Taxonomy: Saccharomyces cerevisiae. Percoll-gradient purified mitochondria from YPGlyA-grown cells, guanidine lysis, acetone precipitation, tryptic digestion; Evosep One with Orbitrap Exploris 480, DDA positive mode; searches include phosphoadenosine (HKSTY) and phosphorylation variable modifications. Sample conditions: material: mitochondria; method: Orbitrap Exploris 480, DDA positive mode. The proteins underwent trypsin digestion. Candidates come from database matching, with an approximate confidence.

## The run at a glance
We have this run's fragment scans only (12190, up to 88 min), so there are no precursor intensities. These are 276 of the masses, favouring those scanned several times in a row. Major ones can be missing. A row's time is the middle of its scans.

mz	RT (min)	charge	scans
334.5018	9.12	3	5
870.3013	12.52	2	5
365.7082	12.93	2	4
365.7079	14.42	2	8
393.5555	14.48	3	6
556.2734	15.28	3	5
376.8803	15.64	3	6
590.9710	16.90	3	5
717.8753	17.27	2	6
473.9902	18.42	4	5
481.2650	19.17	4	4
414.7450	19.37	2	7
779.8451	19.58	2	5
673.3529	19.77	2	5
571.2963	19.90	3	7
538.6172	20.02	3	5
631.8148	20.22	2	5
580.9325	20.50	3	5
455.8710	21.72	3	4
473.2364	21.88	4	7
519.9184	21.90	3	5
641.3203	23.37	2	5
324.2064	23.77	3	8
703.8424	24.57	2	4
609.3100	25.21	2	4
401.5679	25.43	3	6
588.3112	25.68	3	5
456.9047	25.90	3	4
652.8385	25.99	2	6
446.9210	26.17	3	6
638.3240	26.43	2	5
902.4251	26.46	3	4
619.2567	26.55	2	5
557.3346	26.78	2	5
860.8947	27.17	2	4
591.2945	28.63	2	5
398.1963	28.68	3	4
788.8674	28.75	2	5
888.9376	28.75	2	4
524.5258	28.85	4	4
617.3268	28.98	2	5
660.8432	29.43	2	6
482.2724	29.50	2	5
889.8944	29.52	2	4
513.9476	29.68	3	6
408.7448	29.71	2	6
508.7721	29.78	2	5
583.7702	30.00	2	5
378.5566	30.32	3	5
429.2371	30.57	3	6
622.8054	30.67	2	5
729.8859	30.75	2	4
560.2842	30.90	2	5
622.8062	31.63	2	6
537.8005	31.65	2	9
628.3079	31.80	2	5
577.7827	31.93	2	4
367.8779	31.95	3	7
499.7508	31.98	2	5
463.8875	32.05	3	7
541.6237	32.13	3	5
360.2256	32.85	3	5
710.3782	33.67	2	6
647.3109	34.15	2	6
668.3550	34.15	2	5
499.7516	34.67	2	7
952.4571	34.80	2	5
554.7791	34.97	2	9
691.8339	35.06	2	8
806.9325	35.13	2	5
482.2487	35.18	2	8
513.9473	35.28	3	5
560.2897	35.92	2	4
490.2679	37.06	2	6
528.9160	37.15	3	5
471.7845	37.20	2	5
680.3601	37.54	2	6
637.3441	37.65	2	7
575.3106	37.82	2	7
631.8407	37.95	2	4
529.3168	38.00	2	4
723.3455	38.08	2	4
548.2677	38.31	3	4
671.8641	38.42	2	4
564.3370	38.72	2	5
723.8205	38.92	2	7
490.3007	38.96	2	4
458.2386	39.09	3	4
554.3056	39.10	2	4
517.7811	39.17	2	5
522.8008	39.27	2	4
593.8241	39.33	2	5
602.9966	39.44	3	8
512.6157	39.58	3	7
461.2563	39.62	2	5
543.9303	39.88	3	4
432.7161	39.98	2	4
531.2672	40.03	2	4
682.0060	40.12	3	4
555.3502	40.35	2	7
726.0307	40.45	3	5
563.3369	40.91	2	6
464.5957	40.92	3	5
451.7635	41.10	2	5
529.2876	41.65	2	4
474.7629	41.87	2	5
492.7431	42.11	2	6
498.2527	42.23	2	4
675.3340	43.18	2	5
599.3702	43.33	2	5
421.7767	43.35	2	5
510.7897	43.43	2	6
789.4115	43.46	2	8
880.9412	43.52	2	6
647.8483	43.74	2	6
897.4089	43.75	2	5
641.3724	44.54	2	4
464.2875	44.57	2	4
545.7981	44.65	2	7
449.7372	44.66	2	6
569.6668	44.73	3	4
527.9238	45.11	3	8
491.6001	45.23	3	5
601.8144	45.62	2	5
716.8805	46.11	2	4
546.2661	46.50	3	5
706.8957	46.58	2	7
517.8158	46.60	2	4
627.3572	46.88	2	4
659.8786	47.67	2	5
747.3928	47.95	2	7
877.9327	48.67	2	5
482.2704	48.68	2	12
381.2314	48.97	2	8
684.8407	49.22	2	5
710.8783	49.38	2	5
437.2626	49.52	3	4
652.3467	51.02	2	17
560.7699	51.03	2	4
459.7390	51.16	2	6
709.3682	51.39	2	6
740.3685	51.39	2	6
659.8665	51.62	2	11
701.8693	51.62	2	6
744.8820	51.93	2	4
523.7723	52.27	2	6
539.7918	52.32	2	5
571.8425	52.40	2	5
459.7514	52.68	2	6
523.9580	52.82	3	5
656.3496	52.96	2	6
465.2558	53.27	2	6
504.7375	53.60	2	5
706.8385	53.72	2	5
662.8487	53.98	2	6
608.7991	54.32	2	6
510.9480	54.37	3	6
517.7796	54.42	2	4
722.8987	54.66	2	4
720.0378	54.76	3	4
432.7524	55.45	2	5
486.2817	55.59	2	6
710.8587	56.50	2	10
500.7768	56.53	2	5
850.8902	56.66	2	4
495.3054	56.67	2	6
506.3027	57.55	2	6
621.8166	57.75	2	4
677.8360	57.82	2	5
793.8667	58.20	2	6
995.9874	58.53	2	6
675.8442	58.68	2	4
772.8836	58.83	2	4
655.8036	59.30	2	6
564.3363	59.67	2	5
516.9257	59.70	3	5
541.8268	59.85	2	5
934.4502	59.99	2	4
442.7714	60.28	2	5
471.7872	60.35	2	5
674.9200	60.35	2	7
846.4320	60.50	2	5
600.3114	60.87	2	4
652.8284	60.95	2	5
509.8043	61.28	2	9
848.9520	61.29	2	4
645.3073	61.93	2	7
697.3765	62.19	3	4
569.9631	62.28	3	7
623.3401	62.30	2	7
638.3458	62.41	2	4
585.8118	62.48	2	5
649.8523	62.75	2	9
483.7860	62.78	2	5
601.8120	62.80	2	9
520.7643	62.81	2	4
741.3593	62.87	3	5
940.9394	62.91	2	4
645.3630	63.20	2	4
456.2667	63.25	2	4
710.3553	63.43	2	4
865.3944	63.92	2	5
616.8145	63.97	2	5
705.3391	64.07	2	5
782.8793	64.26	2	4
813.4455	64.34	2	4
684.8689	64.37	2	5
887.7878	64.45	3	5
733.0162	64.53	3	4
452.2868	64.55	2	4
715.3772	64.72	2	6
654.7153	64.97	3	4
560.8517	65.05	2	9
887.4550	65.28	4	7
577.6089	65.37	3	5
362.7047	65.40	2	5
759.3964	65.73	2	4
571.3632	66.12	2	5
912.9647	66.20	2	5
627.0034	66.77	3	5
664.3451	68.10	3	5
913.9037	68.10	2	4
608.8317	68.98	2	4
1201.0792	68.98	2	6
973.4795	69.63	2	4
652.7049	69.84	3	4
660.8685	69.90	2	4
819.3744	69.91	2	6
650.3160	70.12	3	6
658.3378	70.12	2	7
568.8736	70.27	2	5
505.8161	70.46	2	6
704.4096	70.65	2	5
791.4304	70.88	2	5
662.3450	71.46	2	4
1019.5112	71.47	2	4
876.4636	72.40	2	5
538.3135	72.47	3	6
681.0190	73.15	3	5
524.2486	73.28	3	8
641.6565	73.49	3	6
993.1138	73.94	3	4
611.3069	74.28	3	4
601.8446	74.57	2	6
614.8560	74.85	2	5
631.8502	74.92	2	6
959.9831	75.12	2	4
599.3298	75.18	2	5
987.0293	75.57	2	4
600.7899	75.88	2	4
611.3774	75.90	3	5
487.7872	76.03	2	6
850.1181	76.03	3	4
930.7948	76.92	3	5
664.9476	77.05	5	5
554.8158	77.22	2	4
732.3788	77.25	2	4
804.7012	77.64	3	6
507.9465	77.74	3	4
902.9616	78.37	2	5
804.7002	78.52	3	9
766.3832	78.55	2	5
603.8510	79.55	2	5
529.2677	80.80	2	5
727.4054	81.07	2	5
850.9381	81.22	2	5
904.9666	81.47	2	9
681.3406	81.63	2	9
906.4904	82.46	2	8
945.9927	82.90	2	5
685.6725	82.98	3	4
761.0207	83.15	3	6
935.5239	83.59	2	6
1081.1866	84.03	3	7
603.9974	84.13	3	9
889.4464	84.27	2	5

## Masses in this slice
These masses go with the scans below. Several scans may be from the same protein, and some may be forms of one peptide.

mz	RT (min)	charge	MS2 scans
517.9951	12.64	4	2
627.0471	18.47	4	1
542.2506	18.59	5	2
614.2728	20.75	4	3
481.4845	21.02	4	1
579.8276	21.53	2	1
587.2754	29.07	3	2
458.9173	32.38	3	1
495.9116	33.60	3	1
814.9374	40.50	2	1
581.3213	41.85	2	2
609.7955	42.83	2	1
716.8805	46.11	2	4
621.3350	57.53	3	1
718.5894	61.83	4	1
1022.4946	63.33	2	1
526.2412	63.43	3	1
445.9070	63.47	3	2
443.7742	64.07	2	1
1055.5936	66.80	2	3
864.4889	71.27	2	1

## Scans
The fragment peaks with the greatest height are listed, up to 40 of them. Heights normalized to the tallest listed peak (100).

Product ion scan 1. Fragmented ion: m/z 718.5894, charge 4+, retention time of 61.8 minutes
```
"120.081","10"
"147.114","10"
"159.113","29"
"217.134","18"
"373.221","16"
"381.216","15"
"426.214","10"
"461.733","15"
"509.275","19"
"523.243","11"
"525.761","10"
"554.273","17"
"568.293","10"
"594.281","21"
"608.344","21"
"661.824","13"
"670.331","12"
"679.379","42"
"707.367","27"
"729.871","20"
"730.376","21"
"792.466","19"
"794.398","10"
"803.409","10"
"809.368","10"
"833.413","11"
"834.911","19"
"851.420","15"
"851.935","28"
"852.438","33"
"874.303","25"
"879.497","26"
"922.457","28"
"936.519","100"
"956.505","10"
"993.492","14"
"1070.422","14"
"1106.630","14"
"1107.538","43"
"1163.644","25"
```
Ions assigned: y3 (373.221) | y8 (956.505) | y14(2+) (729.871) | y15(2+) (803.409) | y16(2+) (851.935) | y16(3+) (568.293) | b7 (874.303) | b9 (1070.422) | y15-H2O(2+) (794.398) | immonium F (120.081) | y14(2+)+i (730.376) | y16(2+)+i (852.438)
Likeliest peptide: IC[+45.9877]HDNNMPVVPFSGGTSLEGHFLPTR
Est. probability: 0.90
Source protein: D-lactate dehydrogenase [cytochrome] 1, mitochondrial (DLD1, P32891)
Likely interfering peptide: AGHWAAISGAAGGLGSLAVQYAK, charge 3, m/z 719.38; its peaks: y1 (147.114) | y3 (381.216) | y4 (509.275) | b5 (523.243) | b6 (594.281) | y5 (608.344) | y6 (679.379) | b7 (707.367) | y7 (792.466) | b9 (851.420) | y8 (879.497) | b10 (922.457) | y9 (936.519) | b11 (993.492) | y11 (1106.630) | b13 (1107.538) | y12 (1163.644)

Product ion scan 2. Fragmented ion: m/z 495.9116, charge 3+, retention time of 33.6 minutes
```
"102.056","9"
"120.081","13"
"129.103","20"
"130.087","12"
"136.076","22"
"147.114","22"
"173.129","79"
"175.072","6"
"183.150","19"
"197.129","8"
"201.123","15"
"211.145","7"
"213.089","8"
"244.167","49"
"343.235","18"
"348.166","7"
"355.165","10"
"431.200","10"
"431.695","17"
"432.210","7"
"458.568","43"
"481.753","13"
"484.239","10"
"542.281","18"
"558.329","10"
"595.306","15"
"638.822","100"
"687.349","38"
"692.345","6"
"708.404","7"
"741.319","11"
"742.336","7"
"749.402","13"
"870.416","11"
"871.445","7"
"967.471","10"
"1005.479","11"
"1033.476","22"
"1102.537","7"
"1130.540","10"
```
Ions assigned: y1 (147.114) | y3 (343.235) | y6 (708.404) | y9(2+) (542.281) | b2 (201.123) | y1-H2O (129.103) | y1-NH3 (130.087) | a2 (173.129) | int. PDYLHD (741.319) | immonium Y (136.076)
Likeliest peptide: SLDSPDYLHDPVK
Est. probability: 0.85
Source protein: D-lactate dehydrogenase [cytochrome] 1, mitochondrial (DLD1, P32891)

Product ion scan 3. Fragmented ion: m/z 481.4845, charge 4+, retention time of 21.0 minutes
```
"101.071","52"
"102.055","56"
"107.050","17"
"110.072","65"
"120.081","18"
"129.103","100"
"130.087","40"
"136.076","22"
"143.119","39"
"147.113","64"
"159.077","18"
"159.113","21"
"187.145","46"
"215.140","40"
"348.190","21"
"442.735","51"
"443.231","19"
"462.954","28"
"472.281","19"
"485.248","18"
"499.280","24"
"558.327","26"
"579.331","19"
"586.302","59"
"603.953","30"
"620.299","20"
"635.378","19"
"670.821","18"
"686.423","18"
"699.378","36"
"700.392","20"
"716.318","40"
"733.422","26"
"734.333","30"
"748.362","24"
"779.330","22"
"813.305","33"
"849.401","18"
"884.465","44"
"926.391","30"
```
Ions assigned: y1 (147.113) | y3 (348.190) | y4 (485.248) | y5 (586.302) | y6 (699.378) | y8 (884.465) | y8(2+) (442.735) | y9(2+) (499.280) | y17(3+) (603.953) | b9 (926.391) | y1-H2O (129.103) | y1-NH3 (130.087) | b8-H2O (779.330) | a2 (143.119) | int. IT-CO (187.145) | int. IT (215.140) | immonium Q (101.071) | immonium E (102.055) | immonium H (110.072)
Likeliest peptide: IGDHGESTELGQITHSNK
Est. probability: 0.90
Source protein: Protein OS-9 homolog (YOS9, Q99220)

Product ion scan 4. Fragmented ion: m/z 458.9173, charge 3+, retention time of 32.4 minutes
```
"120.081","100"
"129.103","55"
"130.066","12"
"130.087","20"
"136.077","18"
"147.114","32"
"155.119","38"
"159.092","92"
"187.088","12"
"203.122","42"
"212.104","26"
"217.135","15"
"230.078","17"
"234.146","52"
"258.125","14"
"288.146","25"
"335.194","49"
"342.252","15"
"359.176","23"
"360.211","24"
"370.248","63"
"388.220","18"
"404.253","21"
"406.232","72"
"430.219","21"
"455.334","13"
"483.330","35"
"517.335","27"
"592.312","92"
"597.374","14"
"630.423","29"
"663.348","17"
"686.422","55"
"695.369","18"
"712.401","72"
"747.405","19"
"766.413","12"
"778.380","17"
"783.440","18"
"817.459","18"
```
Ions assigned: y1 (147.114) | y2 (234.146) | y3 (335.194) | y4 (406.232) | y5 (592.312) | y6 (663.348) | y7 (778.380) | b4 (370.248) | b5 (483.330) | b6 (597.374) | b7 (712.401) | b8 (783.440) | y1-H2O (129.103) | y1-NH3 (130.087) | y4-H2O (388.220) | y5-NH3(2+) (288.146) | b3-H2O(2+) (120.081) | b7-NH3 (695.369) | b8-NH3 (766.413) | a4 (342.252) | a5 (455.334) | int. ND (230.078) | int. AW (258.125) | int. WAT (359.176) | immonium W (159.092)
Likeliest peptide: KAGILNDAWATSK
Est. probability: 0.99
Source protein: Small ribosomal subunit protein bS16m (MRPS16, Q02608)
Likely interfering peptide: KKDEFVILGTVK, charge 3, m/z 459.61; its peaks: y4 (404.253) | y5 (517.335) | y6 (630.423) | b6 (747.405)

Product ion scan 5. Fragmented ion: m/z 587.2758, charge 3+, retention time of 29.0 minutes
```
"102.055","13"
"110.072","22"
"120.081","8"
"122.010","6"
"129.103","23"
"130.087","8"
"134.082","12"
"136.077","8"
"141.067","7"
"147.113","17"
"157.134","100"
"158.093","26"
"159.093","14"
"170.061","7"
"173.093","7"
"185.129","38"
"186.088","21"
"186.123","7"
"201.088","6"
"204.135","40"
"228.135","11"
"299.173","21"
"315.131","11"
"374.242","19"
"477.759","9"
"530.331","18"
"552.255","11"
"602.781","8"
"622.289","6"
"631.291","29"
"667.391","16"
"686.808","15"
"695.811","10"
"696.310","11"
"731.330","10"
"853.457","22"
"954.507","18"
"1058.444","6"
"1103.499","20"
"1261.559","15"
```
Ions assigned: y1 (147.113) | y2 (204.135) | y4 (374.242) | y6 (530.331) | y7 (667.391) | y9 (853.457) | y10 (954.507) | y10(2+) (477.759) | y11 (1103.499) | y11(2+) (552.255) | y12(2+) (602.781) | y13 (1261.559) | y13(2+) (631.291) | y14(2+) (695.811) | y15(2+) (731.330) | b2 (185.129) | b3 (299.173) | y1-H2O (129.103) | y1-NH3 (130.087) | y2-H2O (186.123) | y13-H2O(2+) (622.289) | y14-H2O(2+) (686.808) | a2 (157.134) | int. NA-CO (158.093) | int. AE-CO (173.093) | int. NA (186.088) | int. AE (201.088) | int. LN (228.135) | int. NAE (315.131) | immonium E (102.055) | immonium H (110.072) | y14(2+)+i (696.310)
Likeliest peptide: ALNAEGTC[+45.9877]TGEHGVGIGK
Est. probability: 0.99
Source protein: D-lactate dehydrogenase [cytochrome] 1, mitochondrial (DLD1, P32891)

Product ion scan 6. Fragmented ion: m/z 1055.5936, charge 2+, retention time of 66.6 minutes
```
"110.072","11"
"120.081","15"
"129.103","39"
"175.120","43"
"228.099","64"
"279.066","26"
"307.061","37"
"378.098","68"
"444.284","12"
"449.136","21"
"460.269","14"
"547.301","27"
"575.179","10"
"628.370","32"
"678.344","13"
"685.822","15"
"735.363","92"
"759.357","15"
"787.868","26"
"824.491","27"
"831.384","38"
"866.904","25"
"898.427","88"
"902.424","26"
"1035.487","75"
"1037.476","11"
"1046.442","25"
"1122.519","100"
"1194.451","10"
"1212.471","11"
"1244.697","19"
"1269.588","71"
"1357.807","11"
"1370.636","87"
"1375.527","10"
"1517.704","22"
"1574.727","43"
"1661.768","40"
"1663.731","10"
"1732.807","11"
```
Ions assigned: y4 (444.284) | y6 (628.370) | y8 (824.491) | y12 (1244.697) | y1-H2O (129.103)
Likeliest peptide: DAKPIEVLGTYVPVPSPVTK
Est. probability: 0.60
Source protein: Small ribosomal subunit protein bS16m (MRPS16, Q02608), if the peptide is right

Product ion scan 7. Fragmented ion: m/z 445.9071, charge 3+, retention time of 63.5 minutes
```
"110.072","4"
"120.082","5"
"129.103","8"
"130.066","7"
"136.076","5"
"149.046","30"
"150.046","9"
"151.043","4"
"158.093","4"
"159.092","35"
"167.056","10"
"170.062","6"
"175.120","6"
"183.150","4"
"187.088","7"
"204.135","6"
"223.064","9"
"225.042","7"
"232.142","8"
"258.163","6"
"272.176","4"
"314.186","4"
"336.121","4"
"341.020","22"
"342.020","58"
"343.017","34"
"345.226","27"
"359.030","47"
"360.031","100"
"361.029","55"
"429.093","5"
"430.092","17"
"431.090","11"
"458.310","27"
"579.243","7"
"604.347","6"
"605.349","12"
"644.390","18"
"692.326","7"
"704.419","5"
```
Ions assigned: y1 (175.120) | y2 (232.142) | y3 (345.226) | y4 (458.310) | y5 (644.390) | b5 (579.243) | b6 (692.326) | y1-NH3 (158.093) | y5-NH3(2+) (314.186) | int. DGY (336.121) | immonium Y (136.076) | immonium W (159.092)
Likeliest peptide: DKDGYIWILGR
Est. probability: 0.99
Source protein: Acetyl-coenzyme A synthetase 1 (ACS1, Q01574)

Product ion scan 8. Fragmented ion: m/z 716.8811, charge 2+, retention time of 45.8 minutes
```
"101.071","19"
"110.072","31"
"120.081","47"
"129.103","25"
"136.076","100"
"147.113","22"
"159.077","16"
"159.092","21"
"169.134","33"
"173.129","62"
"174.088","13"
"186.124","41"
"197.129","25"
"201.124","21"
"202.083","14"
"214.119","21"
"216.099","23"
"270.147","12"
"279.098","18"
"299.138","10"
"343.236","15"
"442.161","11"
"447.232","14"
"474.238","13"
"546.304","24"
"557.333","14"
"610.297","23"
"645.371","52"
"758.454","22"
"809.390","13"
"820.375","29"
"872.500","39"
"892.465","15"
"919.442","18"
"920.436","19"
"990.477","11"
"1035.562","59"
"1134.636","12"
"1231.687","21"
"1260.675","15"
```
Ions assigned: y4 (447.232) | y5 (546.304) | y6 (645.371) | y7 (758.454) | y8 (872.500) | y9 (1035.562) | y10 (1134.636) | y11 (1231.687) | b2 (202.083) | b3 (299.138) | a2 (174.088) | int. PVYN (474.238) | immonium Y (136.076)
Likeliest peptide: NSPVYNIVVANSR
Est. probability: 0.99
Source protein: Small ribosomal subunit protein bS16m (MRPS16, Q02608)
Likely interfering peptide: YDYAVAEQC[+45.9877]PVK, charge 2, m/z 716.32; its peaks: y1 (147.113) | b2 (279.098) | y3 (343.236) | b3 (442.161) | y7 (820.375) | y8 (919.442) | y9 (990.477)

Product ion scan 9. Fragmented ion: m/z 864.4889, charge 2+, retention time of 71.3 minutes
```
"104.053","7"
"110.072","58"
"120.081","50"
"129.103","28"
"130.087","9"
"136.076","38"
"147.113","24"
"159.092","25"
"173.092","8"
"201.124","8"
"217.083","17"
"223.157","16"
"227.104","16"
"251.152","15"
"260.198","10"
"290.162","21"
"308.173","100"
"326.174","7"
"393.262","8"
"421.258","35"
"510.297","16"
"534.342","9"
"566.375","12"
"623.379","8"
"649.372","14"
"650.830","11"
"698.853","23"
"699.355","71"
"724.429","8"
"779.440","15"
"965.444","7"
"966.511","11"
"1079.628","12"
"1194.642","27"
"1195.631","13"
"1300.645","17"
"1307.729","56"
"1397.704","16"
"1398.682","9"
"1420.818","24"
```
Ions assigned: y1 (147.113) | y2 (260.198) | y4 (510.297) | y5 (623.379) | y6 (724.429) | y10 (1194.642) | y11 (1307.729) | y12 (1420.818) | y13(2+) (779.440) | b3 (308.173) | b4 (421.258) | b5 (534.342) | b6 (649.372) | y1-H2O (129.103) | y1-NH3 (130.087) | b3-H2O (290.162) | a4 (393.262) | int. LS (201.124) | int. IH-CO (223.157) | int. IH (251.152) | immonium H (110.072) | immonium Y (136.076)
Likeliest peptide: GIHIIDLNQTLSYLK
Est. probability: 0.99
Source protein: Small ribosomal subunit protein uS2m (MRP4, P32902)

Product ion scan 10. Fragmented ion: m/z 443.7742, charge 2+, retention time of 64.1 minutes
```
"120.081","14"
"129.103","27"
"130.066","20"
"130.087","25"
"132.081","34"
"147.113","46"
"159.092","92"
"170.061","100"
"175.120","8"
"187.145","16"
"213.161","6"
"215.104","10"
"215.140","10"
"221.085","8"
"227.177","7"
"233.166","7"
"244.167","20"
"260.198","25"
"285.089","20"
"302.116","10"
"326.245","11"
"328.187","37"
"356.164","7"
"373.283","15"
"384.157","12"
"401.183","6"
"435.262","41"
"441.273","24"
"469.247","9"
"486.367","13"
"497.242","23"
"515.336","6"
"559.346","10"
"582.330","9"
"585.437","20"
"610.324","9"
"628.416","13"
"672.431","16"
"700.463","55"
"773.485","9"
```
Ions assigned: y1 (147.113) | y2 (260.198) | y3 (373.283) | y4 (486.367) | y5 (585.437) | y6 (700.463) | b2 (302.116) | b3 (401.183) | y1-H2O (129.103) | y1-NH3 (130.087) | precursor-NH3(2+) (435.262) | int. VL (213.161) | int. DV (215.104) | int. LL (227.177) | int. VLL (326.245) | int. DVL (328.187) | int. DVLL (441.273) | immonium W (159.092)
Likeliest peptide: WDVLLIK
Est. probability: 0.99
Source protein: Probable dolichyl-phosphate-mannose--protein mannosyltransferase 7 (PMT7, Q06644)

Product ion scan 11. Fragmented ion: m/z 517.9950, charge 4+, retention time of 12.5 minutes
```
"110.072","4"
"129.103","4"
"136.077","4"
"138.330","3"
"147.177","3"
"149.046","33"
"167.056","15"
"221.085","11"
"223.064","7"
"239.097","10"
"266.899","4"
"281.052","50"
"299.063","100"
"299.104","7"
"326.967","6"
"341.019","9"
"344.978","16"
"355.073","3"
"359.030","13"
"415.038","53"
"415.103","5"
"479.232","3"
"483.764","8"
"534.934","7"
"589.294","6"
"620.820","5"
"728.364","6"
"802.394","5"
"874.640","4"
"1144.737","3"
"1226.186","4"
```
Ions assigned: y8(2+) (483.764) | y10(2+) (620.820) | y12(2+) (728.364) | y13(3+) (534.934) | y14(3+) (589.294) | immonium H (110.072) | immonium Y (136.077)
Likeliest peptide: SDTYFNTHHPSPEQRPR
Est. probability: 0.90
Source protein: D-lactate dehydrogenase [cytochrome] 1, mitochondrial (DLD1, P32891)

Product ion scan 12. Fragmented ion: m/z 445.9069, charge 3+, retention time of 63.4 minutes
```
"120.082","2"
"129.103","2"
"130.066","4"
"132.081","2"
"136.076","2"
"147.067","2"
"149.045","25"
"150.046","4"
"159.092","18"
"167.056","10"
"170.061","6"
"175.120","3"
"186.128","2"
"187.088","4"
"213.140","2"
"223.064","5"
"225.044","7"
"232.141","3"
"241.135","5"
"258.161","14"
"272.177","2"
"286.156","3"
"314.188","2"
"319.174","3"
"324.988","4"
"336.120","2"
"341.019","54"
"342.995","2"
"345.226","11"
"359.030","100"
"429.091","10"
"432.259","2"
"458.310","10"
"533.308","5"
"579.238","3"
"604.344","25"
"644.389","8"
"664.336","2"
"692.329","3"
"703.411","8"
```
The same precursor as scan 7 and at about the same time. The peaks in common include scan 7's b5, b6, y1, y2, y3, y4 and y5.
Ions assigned: y1 (175.120) | y2 (232.141) | y3 (345.226) | y4 (458.310) | y5 (644.389) | b5 (579.238) | b6 (692.329) | y5-NH3(2+) (314.188) | a6 (664.336) | immonium Y (136.076) | immonium W (159.092)
Likeliest peptide: DKDGYIWILGR
Est. probability: 0.99
Source protein: Acetyl-coenzyme A synthetase 1 (ACS1, Q01574)

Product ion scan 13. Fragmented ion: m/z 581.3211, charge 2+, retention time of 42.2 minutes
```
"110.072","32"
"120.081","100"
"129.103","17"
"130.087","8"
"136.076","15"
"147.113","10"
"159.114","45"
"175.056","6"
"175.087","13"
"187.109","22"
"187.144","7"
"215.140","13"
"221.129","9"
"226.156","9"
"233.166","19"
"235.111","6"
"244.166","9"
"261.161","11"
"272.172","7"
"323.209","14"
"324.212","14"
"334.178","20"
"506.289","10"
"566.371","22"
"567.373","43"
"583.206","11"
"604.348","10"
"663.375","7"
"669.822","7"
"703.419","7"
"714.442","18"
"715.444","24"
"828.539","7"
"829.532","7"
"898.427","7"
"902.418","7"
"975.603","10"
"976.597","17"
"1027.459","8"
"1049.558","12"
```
Ions assigned: y1 (147.113) | y1-H2O (129.103) | y1-NH3 (130.087)
Likeliest peptide: IGDTITVDLSK
Est. probability: 0.60
Source protein: D-lactate dehydrogenase [cytochrome] 1, mitochondrial (DLD1, P32891), if the peptide is right

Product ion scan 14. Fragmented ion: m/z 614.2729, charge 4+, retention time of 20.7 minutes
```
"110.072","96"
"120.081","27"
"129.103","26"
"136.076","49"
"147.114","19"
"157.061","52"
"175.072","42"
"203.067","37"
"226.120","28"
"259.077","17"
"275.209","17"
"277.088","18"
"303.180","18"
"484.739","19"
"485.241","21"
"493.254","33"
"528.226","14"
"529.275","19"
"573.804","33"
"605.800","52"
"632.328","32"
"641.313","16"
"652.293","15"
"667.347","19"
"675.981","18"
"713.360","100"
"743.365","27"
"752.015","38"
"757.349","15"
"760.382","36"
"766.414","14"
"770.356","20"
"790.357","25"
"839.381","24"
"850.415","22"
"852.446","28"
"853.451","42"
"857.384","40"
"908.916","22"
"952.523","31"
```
Ions assigned: y2 (303.180) | y4 (529.275) | y6 (713.360) | y7 (850.415) | b2 (203.067) | y8-H2O(2+) (485.241) | a2 (175.072) | immonium H (110.072) | immonium F (120.081) | immonium Y (136.076)
Likeliest peptide: SDLDAHSDTYFNTHHPSPEQR
Est. probability: 0.90
Source protein: D-lactate dehydrogenase [cytochrome] 1, mitochondrial (DLD1, P32891)

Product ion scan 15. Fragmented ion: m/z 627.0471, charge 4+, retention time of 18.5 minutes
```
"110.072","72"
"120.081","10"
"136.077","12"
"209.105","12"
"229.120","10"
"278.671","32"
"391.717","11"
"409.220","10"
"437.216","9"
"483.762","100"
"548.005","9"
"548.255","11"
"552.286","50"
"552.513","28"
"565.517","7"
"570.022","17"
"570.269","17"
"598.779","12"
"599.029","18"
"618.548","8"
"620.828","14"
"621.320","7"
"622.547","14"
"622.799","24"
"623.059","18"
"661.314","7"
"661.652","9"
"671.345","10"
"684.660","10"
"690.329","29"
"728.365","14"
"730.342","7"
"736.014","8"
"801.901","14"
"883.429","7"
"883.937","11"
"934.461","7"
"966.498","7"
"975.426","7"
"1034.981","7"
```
Relative to scan 11, this peptide measures about 436.21 Da heavier. Recurring here: that scan's y8(2+), y10(2+) and y12(2+).
Ions assigned: y4(2+) (278.671) | y6(2+) (391.717) | y8(2+) (483.762) | y9(2+) (552.286) | y10(2+) (620.828) | y11(2+) (671.345) | y12(2+) (728.365) | y13(2+) (801.901) | y14(2+) (883.429) | y16(3+) (661.314) | y17(2+) (1034.981) | y17(3+) (690.329) | y18(3+) (736.014) | y19(4+) (570.022) | y20(4+) (598.779) | b2 (229.120) | b4 (437.216) | b17(2+) (975.426) | a4 (409.220) | precursor-H2O(4+) (622.547) | precursor-NH3(4+) (622.799) | int. AH (209.105) | immonium H (110.072) | immonium F (120.081) | immonium Y (136.077) | y19(4+)+i (570.269) | y20(4+)+i (599.029) | y16(3+)+i (661.652) | y14(2+)+i (883.937)
Likeliest peptide: LDAHSDTYFNTHHPSPEQRPR
Est. probability: 0.99
Source protein: D-lactate dehydrogenase [cytochrome] 1, mitochondrial (DLD1, P32891)

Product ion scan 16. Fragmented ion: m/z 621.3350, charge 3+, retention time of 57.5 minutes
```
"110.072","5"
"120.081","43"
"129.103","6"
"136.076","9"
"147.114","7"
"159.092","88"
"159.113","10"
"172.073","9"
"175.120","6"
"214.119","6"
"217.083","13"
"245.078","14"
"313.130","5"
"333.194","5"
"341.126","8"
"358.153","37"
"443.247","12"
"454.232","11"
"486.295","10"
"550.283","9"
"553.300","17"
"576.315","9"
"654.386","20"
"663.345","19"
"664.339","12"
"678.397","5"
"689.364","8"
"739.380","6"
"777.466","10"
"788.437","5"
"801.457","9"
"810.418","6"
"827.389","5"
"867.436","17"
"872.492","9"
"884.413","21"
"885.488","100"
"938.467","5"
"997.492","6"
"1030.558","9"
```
Ions assigned: y1 (175.120) | y5 (576.315) | y6 (663.345) | y7 (810.418) | y8 (867.436) | y9 (938.467) | b7 (678.397) | b8 (777.466) | immonium H (110.072) | immonium F (120.081)
Likeliest peptide: IGAIHSVVFAGFSSNSLR
Est. probability: 0.90
Source protein: Acetyl-coenzyme A synthetase 1 (ACS1, Q01574)
Likely interfering peptide: DELGYNPFMR, charge 2, m/z 621.28; its peaks: b2 (245.078) | y4 (550.283) | y6 (827.389) | y7 (884.413) | y8 (997.492)

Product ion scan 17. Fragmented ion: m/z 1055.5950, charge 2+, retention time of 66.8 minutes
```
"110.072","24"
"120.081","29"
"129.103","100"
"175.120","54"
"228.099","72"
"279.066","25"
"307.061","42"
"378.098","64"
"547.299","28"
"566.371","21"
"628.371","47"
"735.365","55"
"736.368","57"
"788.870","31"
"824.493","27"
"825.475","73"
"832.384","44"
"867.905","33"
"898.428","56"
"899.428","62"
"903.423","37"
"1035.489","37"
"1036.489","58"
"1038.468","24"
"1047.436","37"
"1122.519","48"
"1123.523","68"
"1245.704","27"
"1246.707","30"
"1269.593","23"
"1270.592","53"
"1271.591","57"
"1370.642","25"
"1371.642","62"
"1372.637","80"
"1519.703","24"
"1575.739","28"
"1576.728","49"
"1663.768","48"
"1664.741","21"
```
Ions assigned: y6 (628.371) | y8 (824.493) | y1-H2O (129.103)
Likeliest peptide: DAKPIEVLGTYVPVPSPVTK
Est. probability: 0.60
Source protein: Small ribosomal subunit protein bS16m (MRPS16, Q02608), if the peptide is right

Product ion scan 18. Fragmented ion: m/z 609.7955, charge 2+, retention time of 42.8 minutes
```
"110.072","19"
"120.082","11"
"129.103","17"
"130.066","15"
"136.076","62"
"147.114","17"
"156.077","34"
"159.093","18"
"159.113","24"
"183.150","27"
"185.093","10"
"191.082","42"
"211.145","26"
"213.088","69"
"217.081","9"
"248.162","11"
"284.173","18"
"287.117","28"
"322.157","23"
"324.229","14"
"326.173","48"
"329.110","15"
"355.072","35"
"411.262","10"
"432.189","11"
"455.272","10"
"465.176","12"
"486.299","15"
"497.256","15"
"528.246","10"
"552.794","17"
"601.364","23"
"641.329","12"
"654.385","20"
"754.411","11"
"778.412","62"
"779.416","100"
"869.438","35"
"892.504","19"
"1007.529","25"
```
Ions assigned: y1 (147.114) | y2 (284.173) | y4 (528.246) | y5 (641.329) | y6 (754.411) | y7 (869.438) | b3 (465.176) | y1-H2O (129.103) | a2 (322.157) | immonium H (110.072) | immonium Y (136.076) | immonium W (159.093)
Likeliest peptide: YWDIIDEHK
Est. probability: 0.99
Source protein: Acetyl-coenzyme A synthetase 1 (ACS1, Q01574)

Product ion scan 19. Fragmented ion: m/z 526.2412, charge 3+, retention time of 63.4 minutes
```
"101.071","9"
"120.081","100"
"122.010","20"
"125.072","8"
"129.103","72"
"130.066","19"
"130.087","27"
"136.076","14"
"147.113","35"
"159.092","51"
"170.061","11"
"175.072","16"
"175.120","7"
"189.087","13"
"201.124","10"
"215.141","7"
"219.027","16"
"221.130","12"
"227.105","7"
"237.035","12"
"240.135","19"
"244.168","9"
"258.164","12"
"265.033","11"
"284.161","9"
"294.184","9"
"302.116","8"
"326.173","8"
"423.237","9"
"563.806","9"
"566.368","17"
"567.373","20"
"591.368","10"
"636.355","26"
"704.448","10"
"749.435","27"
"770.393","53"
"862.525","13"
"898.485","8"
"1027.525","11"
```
Ions assigned: y1 (147.113) | y2 (294.184) | y3(2+) (221.130) | y6 (770.393) | y7 (898.485) | y8 (1027.525) | y9(2+) (563.806) | b2 (265.033) | y1-H2O (129.103) | y1-NH3 (130.087) | a1 (122.010) | a2 (237.035) | int. DW (302.116) | immonium F (120.081) | immonium W (159.092)
Likeliest peptide: C[+45.9877]DWVEKPTMFFK
Est. probability: 0.90
Source protein: D-lactate dehydrogenase [cytochrome] 1, mitochondrial (DLD1, P32891)

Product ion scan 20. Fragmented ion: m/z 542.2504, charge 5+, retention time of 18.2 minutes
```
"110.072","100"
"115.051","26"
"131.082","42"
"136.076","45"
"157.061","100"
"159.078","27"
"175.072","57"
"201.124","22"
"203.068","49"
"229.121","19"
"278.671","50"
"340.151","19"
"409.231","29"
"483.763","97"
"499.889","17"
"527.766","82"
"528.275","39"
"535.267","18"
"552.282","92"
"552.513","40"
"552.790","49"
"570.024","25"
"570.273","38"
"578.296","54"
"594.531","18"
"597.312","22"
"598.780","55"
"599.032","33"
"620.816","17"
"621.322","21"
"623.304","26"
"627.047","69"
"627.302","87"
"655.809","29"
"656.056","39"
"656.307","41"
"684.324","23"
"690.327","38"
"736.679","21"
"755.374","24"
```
Relative to scan 15, this peptide measures about 202.06 Da heavier. Shared peaks include scan 15's y4(2+), y8(2+), y10(2+) and y17(3+).
Ions assigned: y4(2+) (278.671) | y8(2+) (483.763) | y10(2+) (620.816) | y17(3+) (690.327) | b2 (203.068) | a2 (175.072) | immonium H (110.072) | immonium Y (136.076) | y10(2+)+i (621.322)
Likeliest peptide: SDLDAHSDTYFNTHHPSPEQRPR
Est. probability: 0.90
Source protein: D-lactate dehydrogenase [cytochrome] 1, mitochondrial (DLD1, P32891)

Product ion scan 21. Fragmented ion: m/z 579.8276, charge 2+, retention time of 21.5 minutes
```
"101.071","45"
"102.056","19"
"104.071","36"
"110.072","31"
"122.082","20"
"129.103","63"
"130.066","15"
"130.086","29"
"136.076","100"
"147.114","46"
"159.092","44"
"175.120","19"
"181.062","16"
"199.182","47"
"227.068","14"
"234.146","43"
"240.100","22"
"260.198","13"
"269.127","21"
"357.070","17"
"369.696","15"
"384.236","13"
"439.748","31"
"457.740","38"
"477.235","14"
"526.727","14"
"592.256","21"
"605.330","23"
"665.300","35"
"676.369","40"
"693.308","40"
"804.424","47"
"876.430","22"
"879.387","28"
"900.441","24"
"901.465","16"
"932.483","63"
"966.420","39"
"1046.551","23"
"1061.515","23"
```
Ions assigned: y1 (175.120) | y5 (605.330) | y6 (676.369) | y7 (804.424) | y8 (932.483) | y8-H2O(2+) (457.740) | a2 (199.182) | immonium Q (101.071) | immonium E (102.056)
Likeliest peptide: LIQQATSIER
Est. probability: 0.99
Source protein: Serine/threonine-protein kinase TOR1 (TOR1, P35169)

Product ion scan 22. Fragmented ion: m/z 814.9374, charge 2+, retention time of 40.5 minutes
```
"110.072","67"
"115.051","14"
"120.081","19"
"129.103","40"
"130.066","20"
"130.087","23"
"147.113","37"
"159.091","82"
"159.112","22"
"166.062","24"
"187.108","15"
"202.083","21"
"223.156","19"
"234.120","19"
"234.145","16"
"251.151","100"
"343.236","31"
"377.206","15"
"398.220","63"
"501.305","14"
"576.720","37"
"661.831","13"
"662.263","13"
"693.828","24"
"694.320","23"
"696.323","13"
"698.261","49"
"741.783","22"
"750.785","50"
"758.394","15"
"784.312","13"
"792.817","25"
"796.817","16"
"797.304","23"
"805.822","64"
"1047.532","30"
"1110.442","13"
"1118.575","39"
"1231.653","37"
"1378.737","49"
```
Ions assigned: y1 (147.113) | y3 (343.236) | y5 (501.305) | y11 (1047.532) | y12 (1118.575) | y13 (1231.653) | y14 (1378.737) | y15(2+) (758.394) | b2 (251.151) | b3 (398.220) | y1-H2O (129.103) | y1-NH3 (130.087) | a2 (223.156) | immonium H (110.072) | immonium F (120.081)
Likeliest peptide: LHFLASSGDSISAPVK
Est. probability: 0.99
Source protein: Mitochondrial inner membrane i-AAA protease supercomplex subunit MGR1 (MGR1, P25573)

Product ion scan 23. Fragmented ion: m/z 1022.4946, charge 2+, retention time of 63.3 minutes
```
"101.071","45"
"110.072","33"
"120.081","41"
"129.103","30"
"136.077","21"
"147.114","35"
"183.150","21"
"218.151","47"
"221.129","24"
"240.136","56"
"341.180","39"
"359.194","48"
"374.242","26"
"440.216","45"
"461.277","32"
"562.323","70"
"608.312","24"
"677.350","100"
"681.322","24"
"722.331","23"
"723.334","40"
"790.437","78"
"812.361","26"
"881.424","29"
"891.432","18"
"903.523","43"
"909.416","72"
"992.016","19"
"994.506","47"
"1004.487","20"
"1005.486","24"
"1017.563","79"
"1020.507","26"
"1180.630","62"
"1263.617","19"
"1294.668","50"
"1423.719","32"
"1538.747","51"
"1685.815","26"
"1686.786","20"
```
Ions assigned: y1 (147.114) | y2 (218.151) | y4 (374.242) | y5 (461.277) | y6 (562.323) | y7 (677.350) | y8 (790.437) | y9 (903.523) | y10 (1017.563) | y11 (1180.630) | y12 (1294.668) | y13 (1423.719) | y14 (1538.747) | y15 (1685.815) | b4 (359.194) | y1-H2O (129.103) | b3-H2O (240.136) | immonium F (120.081) | immonium Y (136.077)
Likeliest peptide: GSLTFDENYNLLDTSGVAK
Est. probability: 0.99
Source protein: Uncharacterized protein YNR034W-A (YNR034W-A, Q3E841)

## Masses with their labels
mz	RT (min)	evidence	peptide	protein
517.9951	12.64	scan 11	SDTYFNTHHPSPEQRPR	DLD1
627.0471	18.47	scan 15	LDAHSDTYFNTHHPSPEQRPR	DLD1
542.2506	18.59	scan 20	SDLDAHSDTYFNTHHPSPEQRPR	DLD1
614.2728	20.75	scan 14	SDLDAHSDTYFNTHHPSPEQR	DLD1
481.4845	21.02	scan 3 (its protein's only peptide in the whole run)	IGDHGESTELGQITHSNK	YOS9 (rests on one peptide)
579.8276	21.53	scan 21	LIQQATSIER	TOR1
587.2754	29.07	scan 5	ALNAEGTC[+45.9877]TGEHGVGIGK	DLD1
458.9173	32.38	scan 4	KAGILNDAWATSK	MRPS16
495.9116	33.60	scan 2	SLDSPDYLHDPVK	DLD1
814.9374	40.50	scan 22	LHFLASSGDSISAPVK	MGR1
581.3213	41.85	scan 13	IGDTITVDLSK (uncertain)	DLD1, if the peptide is right
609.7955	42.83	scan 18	YWDIIDEHK	ACS1
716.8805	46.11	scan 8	NSPVYNIVVANSR	MRPS16
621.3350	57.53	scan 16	IGAIHSVVFAGFSSNSLR	ACS1
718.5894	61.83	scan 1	IC[+45.9877]HDNNMPVVPFSGGTSLEGHFLPTR	DLD1
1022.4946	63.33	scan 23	GSLTFDENYNLLDTSGVAK	YNR034W-A
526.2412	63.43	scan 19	C[+45.9877]DWVEKPTMFFK	DLD1
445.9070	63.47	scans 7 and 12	DKDGYIWILGR	ACS1
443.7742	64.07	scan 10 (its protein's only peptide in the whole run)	WDVLLIK	PMT7 (rests on one peptide)
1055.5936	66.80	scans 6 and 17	DAKPIEVLGTYVPVPSPVTK (uncertain)	MRPS16, if the peptide is right
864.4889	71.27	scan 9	GIHIIDLNQTLSYLK	MRP4

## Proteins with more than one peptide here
- Scans 1, 2, 5, 11, 14, 15, 19 and 20: 8 peptides of D-lactate dehydrogenase [cytochrome] 1, mitochondrial (DLD1, P32891). These scans cover residues 94-106, 130-152, 169-194, 381-392 and 523-540 of its 587 residues. Scan 13 may belong here too.
- Scans 4 and 8: 2 peptides of Small ribosomal subunit protein bS16m (MRPS16, Q02608). These scans cover residues 17-29 and 92-104 of its 121 residues. Scans 6 and 17 may belong here too.
- Scans 7, 12, 16 and 18: 3 peptides of Acetyl-coenzyme A synthetase 1 (ACS1, Q01574). These scans cover residues 212-229, 398-406 and 564-574 of its 713 residues.